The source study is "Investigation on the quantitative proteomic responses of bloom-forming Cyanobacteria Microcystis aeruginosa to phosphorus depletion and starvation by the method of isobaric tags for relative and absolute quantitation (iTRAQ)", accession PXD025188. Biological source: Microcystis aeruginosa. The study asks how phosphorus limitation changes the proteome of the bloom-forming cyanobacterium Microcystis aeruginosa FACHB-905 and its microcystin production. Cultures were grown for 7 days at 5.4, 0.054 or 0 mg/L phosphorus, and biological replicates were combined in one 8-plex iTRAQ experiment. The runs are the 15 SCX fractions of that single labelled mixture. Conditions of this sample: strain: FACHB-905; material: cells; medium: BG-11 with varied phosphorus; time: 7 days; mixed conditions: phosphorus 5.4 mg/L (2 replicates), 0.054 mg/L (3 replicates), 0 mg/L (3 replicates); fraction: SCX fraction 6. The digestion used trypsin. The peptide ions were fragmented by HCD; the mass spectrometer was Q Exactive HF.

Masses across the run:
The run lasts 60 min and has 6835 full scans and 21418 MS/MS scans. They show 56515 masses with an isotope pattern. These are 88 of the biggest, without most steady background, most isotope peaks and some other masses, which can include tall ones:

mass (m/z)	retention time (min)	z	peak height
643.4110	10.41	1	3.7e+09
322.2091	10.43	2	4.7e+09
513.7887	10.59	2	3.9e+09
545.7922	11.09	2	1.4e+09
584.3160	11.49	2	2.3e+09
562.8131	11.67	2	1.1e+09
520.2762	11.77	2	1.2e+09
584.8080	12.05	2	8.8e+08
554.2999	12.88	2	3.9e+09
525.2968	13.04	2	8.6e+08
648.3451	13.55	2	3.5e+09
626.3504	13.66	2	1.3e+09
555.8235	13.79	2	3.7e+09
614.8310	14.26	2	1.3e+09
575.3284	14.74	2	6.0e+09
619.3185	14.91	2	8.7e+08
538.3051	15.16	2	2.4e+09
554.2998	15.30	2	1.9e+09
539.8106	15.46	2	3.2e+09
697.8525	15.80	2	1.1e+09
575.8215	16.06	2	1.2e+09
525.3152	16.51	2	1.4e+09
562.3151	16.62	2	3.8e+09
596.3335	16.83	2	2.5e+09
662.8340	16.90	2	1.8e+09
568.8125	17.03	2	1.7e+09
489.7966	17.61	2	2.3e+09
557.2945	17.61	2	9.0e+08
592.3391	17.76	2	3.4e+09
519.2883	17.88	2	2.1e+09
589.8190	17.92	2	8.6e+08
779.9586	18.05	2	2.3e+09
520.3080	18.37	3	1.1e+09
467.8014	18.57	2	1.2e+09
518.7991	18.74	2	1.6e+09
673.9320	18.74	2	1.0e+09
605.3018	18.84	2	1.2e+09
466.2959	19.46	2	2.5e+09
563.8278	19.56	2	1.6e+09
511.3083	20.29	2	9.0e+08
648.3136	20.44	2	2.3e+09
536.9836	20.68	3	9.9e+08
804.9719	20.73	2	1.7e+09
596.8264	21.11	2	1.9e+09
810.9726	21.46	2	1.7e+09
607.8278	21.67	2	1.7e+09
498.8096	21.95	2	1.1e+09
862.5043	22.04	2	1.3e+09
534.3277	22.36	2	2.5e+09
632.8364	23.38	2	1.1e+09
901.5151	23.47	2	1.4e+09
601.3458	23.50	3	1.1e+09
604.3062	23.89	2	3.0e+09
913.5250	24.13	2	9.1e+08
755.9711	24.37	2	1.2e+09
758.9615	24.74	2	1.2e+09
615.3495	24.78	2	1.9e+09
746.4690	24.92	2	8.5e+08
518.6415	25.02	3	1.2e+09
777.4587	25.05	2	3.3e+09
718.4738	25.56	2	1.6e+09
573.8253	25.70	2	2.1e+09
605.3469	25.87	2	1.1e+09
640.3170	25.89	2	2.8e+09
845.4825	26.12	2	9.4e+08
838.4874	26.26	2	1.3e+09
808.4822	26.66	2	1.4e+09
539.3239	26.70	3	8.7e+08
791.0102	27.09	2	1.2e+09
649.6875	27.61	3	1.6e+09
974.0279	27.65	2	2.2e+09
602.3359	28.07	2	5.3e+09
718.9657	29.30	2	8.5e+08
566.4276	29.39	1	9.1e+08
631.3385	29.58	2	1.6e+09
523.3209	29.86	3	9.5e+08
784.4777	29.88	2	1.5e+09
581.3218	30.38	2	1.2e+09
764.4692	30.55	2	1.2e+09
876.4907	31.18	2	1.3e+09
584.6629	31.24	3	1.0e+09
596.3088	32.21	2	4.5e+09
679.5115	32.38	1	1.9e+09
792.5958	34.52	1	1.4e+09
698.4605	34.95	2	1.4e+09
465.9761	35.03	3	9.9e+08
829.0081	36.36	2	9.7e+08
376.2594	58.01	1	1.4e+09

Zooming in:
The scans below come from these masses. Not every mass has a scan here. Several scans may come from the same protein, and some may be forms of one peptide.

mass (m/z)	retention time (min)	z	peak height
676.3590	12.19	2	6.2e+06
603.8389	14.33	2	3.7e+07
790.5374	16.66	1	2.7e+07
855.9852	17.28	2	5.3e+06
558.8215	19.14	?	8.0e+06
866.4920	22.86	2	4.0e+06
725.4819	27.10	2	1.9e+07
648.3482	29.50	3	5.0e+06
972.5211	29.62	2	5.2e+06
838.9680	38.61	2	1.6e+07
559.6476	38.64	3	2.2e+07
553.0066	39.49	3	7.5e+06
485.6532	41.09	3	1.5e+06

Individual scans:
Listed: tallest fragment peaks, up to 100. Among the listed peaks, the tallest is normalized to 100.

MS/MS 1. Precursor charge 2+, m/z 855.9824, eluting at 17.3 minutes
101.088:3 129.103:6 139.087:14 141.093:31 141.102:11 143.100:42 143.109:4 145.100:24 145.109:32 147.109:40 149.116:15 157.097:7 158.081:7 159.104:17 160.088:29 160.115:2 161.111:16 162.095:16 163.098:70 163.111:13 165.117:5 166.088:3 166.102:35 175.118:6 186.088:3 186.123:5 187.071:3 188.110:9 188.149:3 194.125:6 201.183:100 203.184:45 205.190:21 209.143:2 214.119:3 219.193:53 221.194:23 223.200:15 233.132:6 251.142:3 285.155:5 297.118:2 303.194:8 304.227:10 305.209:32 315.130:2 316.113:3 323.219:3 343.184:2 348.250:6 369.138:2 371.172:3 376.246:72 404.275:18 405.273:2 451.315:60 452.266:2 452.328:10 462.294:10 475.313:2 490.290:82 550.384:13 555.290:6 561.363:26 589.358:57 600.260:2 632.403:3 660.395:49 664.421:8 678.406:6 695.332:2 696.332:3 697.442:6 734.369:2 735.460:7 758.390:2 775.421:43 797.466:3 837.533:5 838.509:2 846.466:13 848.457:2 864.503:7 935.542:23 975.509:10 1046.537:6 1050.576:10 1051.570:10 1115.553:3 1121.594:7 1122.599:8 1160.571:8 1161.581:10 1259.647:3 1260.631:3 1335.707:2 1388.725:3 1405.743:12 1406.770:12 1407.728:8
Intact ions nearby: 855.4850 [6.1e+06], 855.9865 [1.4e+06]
Ranking:
1) (itraq8)-ANVAN(deam)AEANVK(itraq8) as its M+1 isotope	90%
Fragment matches:
internal NVA: 285.155
internal EAN-H2O: 297.118
tag ion: 305.209
internal EAN: 315.130
internal N(deam)AE: 316.113
a1: 348.250
b1: 376.246
y1: 451.315
a2: 462.294
b2: 490.290
y2: 550.384
a3: 561.363
b3: 589.358
a4: 632.403
b4: 660.395
y3: 664.421
y4: 735.460
b5-NH3: 758.390
b5: 775.421
b6: 846.466
y5: 864.503
y6: 935.542
b7: 975.509
b8: 1046.537
y7: 1050.576
y7 13C: 1051.570
y8: 1121.594
y8 13C: 1122.599
b9: 1160.571
b9 13C: 1161.581
b10: 1259.647

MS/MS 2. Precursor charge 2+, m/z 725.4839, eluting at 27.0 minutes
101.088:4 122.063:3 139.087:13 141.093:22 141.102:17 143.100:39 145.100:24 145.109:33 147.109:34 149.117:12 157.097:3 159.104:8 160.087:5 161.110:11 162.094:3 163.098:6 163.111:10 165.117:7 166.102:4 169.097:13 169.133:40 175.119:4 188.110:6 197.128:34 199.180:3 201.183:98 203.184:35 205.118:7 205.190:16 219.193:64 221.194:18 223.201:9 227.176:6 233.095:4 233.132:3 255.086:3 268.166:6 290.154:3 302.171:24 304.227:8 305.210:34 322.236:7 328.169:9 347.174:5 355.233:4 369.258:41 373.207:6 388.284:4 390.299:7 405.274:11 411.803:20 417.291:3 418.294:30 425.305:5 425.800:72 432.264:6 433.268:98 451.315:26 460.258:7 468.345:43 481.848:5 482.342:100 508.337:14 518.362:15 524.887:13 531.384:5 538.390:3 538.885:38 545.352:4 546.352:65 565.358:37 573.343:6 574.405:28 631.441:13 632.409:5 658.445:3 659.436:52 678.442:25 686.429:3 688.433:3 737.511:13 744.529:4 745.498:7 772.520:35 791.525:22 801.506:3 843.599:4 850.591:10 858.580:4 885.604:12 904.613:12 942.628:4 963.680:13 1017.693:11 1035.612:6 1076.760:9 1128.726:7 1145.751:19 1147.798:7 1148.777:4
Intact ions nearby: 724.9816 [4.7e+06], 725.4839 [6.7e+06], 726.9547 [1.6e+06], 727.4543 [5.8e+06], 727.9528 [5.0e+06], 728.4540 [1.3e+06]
Ranking:
1) (itraq8)-QLIIIGGK(itraq8)	95%
Fragment matches:
tag ion: 305.210
a1: 405.274
b1: 433.268
y1: 451.315
y2: 508.337
a2: 518.362
b2: 546.352
y3: 565.358
a3: 631.441
b3: 659.436
y4: 678.442
a4: 744.529
b4: 772.520
y5: 791.525
b5: 885.604
y6: 904.613
b6: 942.628
y7: 1017.693

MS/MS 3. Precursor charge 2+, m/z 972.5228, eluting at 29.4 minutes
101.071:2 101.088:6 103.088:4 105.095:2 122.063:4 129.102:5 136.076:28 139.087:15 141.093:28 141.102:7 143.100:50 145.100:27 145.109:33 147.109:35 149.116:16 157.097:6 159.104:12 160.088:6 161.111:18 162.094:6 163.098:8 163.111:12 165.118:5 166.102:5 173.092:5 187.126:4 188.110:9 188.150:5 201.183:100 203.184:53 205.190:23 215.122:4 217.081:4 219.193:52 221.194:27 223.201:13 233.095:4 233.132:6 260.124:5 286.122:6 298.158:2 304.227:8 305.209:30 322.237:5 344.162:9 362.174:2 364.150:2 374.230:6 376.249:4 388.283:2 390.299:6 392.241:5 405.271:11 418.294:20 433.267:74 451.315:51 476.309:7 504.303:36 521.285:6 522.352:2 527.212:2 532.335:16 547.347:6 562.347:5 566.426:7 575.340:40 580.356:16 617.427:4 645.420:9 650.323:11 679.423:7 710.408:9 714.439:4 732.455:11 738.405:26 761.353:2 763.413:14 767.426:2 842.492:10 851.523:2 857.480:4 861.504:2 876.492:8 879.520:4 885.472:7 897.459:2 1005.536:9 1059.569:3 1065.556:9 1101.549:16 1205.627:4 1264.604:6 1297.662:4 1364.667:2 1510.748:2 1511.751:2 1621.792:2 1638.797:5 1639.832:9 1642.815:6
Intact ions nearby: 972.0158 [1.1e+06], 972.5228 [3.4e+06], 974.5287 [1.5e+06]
Ranking:
1) (itraq8)-QAAYFTDYVEK(itraq8) as its M+1 isotope	99%
Fragment matches:
immonium Q: 101.071
immonium Y: 136.076
tag ion: 305.209
internal FTD: 364.150
a1: 405.271
b1: 433.267
y1: 451.315
a2: 476.309
b2: 504.303
internal YFTD: 527.212
a3: 547.347
y2-H2O: 562.347
b3: 575.340
y2: 580.356
y3: 679.423
a4: 710.408
b4: 738.405
y4: 842.492
a5: 857.480
b5: 885.472
b7: 1101.549
y7: 1205.627
b8: 1264.604
y10: 1510.748
y10 13C: 1511.751

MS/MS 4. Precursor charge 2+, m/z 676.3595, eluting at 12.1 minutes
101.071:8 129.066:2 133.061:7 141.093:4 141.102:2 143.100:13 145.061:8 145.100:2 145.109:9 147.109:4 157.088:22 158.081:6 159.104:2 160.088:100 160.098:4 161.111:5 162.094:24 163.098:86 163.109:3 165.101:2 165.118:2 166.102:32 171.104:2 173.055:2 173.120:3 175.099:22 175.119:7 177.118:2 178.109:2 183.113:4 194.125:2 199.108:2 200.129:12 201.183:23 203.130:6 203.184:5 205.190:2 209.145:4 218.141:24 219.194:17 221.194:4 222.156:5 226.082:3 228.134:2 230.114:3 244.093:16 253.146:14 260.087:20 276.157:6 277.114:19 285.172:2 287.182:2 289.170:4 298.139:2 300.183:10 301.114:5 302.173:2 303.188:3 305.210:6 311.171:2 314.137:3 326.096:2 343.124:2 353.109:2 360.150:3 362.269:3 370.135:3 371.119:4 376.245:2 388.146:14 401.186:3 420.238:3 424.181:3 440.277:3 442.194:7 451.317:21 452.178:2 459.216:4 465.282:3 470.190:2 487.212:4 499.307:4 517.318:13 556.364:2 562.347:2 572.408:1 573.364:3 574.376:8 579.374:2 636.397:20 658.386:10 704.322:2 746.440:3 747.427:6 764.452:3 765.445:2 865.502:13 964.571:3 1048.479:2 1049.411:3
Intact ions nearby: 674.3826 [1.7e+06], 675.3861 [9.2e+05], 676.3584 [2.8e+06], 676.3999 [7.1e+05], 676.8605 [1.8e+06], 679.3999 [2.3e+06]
Ranking:
1) SGDQVTQGQK(itraq8)	99%
Fragment matches:
immonium Q: 101.071
b2: 145.061
b3: 260.087
tag ion: 305.210
a4: 360.150
b4-H2O: 370.135
b4-NH3: 371.119
b4: 388.146
y1: 451.317
a5: 459.216
b5-NH3: 470.190
b5: 487.212
y2-NH3: 562.347
y2: 579.374
y3: 636.397
y4-H2O: 746.440
y4-NH3: 747.427
y4: 764.452
y5: 865.502
y6: 964.571

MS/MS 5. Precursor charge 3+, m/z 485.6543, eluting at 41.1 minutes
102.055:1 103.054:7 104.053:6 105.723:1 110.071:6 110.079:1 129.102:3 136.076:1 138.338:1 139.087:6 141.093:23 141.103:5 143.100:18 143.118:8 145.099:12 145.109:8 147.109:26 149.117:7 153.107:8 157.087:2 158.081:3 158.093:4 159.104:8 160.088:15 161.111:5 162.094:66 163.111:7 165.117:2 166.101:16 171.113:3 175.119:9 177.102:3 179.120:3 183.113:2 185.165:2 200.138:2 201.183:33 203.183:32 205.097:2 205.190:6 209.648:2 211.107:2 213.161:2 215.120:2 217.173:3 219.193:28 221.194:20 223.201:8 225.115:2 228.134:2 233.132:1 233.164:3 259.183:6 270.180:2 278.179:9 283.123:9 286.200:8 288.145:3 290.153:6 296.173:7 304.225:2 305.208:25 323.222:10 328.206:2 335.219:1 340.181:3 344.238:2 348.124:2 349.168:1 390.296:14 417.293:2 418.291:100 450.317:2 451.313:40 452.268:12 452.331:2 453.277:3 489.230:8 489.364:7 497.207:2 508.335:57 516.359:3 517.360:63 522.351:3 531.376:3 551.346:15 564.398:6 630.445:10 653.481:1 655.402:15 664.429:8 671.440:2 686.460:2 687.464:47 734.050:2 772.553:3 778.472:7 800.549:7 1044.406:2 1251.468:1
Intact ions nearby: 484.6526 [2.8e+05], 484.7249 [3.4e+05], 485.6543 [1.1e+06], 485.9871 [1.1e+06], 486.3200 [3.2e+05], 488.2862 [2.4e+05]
Ranking: none found

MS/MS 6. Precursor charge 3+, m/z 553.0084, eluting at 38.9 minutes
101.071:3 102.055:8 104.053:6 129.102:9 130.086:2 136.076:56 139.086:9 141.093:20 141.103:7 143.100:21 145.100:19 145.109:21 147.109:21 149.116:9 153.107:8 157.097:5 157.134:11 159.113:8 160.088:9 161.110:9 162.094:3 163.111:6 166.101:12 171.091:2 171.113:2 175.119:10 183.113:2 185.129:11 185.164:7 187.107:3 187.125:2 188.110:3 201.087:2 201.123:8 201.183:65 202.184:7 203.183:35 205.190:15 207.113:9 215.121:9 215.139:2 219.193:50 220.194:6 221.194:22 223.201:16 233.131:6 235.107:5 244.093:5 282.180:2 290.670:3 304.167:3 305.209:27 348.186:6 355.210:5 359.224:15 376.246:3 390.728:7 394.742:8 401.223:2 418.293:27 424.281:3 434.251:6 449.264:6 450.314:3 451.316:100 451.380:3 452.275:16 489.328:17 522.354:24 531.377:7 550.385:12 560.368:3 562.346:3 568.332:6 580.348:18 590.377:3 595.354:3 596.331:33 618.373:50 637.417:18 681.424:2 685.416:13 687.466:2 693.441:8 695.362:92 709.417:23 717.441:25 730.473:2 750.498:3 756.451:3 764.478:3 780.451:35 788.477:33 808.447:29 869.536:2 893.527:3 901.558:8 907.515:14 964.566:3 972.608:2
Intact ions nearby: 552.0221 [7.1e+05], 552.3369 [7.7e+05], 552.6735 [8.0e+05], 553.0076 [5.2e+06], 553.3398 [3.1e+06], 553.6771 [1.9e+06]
Ranking:
1) (itraq8)-SGFIALALEK(itraq8)	90%
Fragment matches:
immonium E: 102.055
tag ion: 305.209
b2: 449.264
y1: 451.316
y2-H2O: 562.346
a3: 568.332
b3: 596.331
a4: 681.424
y3: 693.441
b4: 709.417
y4: 764.478
b5: 780.451
b6: 893.527
b7: 964.566

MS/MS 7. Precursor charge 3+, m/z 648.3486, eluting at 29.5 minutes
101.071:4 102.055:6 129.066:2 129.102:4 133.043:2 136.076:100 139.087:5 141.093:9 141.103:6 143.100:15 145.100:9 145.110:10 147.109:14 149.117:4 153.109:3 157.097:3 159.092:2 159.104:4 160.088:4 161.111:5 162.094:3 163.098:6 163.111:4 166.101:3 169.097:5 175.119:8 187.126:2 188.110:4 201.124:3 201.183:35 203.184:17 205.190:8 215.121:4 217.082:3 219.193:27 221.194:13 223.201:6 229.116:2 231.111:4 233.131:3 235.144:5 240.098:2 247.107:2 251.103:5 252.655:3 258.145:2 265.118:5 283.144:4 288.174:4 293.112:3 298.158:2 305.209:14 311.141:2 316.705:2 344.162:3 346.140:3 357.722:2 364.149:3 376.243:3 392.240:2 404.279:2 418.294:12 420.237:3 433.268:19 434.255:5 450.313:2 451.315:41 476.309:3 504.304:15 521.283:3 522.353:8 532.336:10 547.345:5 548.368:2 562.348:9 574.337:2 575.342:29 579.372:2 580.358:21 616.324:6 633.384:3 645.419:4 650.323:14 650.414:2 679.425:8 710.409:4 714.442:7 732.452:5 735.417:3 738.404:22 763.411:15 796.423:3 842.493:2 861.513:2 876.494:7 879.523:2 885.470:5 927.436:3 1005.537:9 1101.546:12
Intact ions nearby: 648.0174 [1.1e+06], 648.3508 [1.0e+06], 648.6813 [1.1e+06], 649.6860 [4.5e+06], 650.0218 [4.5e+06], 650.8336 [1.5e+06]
Ranking:
1) (itraq8)-QAAYFTDYVEK(itraq8)	99%
Fragment matches:
immonium Q: 101.071
immonium E: 102.055
immonium Y: 136.076
tag ion: 305.209
internal FTD-H2O: 346.140
internal FTD: 364.149
b1: 433.268
y1: 451.315
a2: 476.309
b2: 504.304
a3: 547.345
y2-H2O: 562.348
b3: 575.342
y2: 580.358
y3: 679.425
a4: 710.409
b4: 738.404
y4: 842.493
b5: 885.470
b7: 1101.546

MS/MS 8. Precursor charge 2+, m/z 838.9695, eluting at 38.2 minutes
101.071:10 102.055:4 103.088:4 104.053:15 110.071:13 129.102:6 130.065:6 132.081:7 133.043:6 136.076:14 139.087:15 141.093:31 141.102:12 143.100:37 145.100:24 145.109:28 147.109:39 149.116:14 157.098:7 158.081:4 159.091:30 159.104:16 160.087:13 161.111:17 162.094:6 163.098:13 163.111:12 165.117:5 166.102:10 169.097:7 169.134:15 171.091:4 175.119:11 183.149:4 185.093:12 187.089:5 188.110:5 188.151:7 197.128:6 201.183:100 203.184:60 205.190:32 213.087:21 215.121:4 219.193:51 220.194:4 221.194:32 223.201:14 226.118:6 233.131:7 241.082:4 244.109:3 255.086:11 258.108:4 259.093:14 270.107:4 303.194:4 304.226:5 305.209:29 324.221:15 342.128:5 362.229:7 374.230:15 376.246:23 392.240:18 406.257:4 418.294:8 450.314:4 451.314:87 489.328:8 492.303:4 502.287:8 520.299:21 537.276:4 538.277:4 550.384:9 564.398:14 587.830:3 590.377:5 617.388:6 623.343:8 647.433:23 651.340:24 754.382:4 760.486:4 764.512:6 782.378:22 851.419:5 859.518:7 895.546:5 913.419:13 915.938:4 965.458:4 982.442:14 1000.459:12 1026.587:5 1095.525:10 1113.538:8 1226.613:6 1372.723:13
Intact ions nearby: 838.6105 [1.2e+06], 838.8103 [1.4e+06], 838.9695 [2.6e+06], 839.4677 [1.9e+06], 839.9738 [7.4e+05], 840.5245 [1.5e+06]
Ranking:
1) (itraq8)-SQMMMSLLK(itraq8)	99%
Fragment matches:
immonium Q: 101.071
immonium M: 104.053
tag ion: 305.209
b1: 392.240
y1: 451.314
a2: 492.303
b2-H2O: 502.287
b2: 520.299
y2: 564.398
a3: 623.343
b3: 651.340
a4: 754.382
y4: 764.512
b4: 782.378
y5: 895.546
b5: 913.419
b6-H2O: 982.442
b6: 1000.459
y6: 1026.587
b7-H2O: 1095.525
b7: 1113.538
b8: 1226.613

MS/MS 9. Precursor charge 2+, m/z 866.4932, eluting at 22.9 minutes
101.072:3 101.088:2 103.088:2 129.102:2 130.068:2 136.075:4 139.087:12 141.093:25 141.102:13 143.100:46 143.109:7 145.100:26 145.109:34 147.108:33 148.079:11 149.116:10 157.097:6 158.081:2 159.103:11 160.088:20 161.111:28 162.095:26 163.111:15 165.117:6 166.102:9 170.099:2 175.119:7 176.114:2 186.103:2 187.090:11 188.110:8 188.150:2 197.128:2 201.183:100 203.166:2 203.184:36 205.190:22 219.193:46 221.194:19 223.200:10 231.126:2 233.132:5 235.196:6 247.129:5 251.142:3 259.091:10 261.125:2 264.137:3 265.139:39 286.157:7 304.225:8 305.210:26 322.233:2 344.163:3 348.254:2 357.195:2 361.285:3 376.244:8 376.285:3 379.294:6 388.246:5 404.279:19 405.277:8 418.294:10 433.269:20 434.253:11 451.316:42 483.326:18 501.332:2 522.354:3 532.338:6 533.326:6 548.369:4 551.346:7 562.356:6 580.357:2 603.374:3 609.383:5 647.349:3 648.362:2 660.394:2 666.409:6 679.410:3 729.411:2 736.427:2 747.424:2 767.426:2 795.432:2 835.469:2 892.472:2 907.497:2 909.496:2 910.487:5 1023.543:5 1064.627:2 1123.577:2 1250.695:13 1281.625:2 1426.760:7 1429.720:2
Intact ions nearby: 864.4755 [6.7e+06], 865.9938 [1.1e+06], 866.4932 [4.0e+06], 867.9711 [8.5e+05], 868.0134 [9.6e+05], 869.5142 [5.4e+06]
Ranking:
1) (itraq8)-QVQSYIQEK(itraq8) as its M+1 isotope	70%
2) (itraq8)-QVQSYIQ(deam)EK(itraq8)	10%
A deamidated peptide is hard to tell from a heavier isotope of the unmodified one.
Fragment matches (top candidate):
immonium Q: 101.072
immonium Y: 136.075
tag ion: 305.210
a1: 405.277
b1: 433.269
y1: 451.316
b2: 532.338
y2: 580.357
b3: 660.394
b4-H2O: 729.411
b4: 747.424
b5-H2O: 892.472
b5: 910.487

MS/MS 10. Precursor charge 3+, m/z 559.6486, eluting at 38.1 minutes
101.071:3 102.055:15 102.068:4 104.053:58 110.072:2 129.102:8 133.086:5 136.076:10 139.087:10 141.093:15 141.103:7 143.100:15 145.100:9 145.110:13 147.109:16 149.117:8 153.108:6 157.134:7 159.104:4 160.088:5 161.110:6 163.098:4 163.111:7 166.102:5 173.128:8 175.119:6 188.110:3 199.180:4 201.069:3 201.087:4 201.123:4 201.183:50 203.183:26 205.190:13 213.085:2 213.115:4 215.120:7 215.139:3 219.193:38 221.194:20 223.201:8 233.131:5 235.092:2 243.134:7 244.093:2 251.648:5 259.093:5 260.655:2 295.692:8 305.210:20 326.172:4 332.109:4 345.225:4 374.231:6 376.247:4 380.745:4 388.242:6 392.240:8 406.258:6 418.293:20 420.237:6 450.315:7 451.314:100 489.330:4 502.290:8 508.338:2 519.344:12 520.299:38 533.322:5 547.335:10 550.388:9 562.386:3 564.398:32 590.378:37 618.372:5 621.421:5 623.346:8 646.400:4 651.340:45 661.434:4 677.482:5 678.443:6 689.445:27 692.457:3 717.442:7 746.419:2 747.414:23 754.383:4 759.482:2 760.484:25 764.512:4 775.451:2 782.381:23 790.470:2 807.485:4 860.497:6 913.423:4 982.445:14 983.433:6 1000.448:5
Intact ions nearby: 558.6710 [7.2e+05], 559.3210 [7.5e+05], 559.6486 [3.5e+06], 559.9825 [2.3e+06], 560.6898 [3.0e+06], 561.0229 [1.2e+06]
Same neutral mass as scan 8, at another charge and at about the same time. Recurring here: scan 8's b2, b3, b4, b5, b6, y1, y2 and y4.
Ranking:
1) (itraq8)-SQMMMSLLK(itraq8)	99%
Fragment matches:
immonium Q: 101.071
immonium M: 104.053
tag ion: 305.210
b1: 392.240
y1: 451.314
b2-H2O: 502.290
b2: 520.299
y2: 564.398
a3: 623.346
b3: 651.340
y3: 677.482
a4: 754.383
y4: 764.512
b4: 782.381
b5: 913.423
b6-H2O: 982.445
b6-NH3: 983.433
b6: 1000.448

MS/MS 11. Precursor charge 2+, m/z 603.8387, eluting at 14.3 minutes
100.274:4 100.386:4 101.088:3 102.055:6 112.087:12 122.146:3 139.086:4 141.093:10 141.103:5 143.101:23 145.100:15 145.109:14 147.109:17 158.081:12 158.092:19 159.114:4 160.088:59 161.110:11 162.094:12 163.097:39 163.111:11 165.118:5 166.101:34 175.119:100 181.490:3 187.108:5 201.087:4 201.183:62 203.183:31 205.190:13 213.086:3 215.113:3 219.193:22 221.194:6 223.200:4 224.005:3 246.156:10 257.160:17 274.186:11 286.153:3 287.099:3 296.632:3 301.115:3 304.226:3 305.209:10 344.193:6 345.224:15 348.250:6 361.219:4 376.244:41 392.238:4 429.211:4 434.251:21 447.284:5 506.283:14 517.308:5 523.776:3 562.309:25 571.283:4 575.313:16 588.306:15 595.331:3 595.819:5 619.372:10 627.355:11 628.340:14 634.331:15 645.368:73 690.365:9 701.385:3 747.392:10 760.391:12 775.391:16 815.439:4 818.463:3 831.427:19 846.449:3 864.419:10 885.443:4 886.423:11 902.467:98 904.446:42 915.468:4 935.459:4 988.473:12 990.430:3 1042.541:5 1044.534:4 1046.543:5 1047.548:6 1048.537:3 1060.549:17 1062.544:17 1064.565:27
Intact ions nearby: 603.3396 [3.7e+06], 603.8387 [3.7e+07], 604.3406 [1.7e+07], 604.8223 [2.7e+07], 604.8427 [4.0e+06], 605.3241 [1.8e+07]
Ranking:
1) (itraq8)-AADQGVSVR	99%
Fragment matches:
immonium R-NH3: 112.087
y1-NH3: 158.092
y1: 175.119
y2-NH3: 257.160
y2: 274.186
internal DQG: 301.115
tag ion: 305.209
y3-NH3: 344.193
a1: 348.250
y3: 361.219
b1: 376.244
b2: 447.284
y5: 517.308
b3: 562.309
precursor-NH3++: 595.331
y6-H2O: 627.355
y6-NH3: 628.340
y6: 645.368
b4: 690.365
b5: 747.392
y7: 760.391
a6: 818.463
y8: 831.427
b6: 846.449
b7-H2O: 915.468

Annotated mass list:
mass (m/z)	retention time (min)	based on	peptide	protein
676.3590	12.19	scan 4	SGDQVTQGQK(itraq8)	Putative HlyD family secretion protein (B0JR43)
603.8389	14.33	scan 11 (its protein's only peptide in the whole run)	(itraq8)-AADQGVSVR	RND multidrug efflux transporter (B0JNX6) (rests on one peptide)
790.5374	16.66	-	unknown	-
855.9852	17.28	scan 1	(itraq8)-ANVAN(deam)AEANVK(itraq8) as its M+1 isotope	Putative HlyD family secretion protein (B0JR43)
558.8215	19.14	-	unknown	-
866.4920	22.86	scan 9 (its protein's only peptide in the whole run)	(itraq8)-QVQSYIQEK(itraq8) as its M+1 isotope (uncertain)	Hfq-related domain-containing protein (B0JJ59), if the peptide is right (rests on one peptide)
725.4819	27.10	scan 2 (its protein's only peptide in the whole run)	(itraq8)-QLIIIGGK(itraq8)	get3 (rests on one peptide)
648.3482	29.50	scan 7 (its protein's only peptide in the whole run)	(itraq8)-QAAYFTDYVEK(itraq8)	Penicillin-binding protein (B0JQ07) (rests on one peptide)
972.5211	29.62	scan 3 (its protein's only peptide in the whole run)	(itraq8)-QAAYFTDYVEK(itraq8) as its M+1 isotope	Penicillin-binding protein (B0JQ07) (rests on one peptide)
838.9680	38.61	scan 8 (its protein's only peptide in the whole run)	(itraq8)-SQMMMSLLK(itraq8)	Beta-lactamase class A catalytic domain-containing protein (B0JQ70) (rests on one peptide)
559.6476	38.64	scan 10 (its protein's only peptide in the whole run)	(itraq8)-SQMMMSLLK(itraq8)	Beta-lactamase class A catalytic domain-containing protein (B0JQ70) (rests on one peptide)
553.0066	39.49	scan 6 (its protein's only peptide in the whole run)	(itraq8)-SGFIALALEK(itraq8)	AvaI restriction endonuclease-homolog (B0JY57) (rests on one peptide)
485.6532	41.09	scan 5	unknown	-

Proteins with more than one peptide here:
- Scans 1 and 4: 2 peptides of Putative HlyD family secretion protein (MAE_40900, B0JR43). These scans cover residues 83-92 and 145-155 of its 485 residues.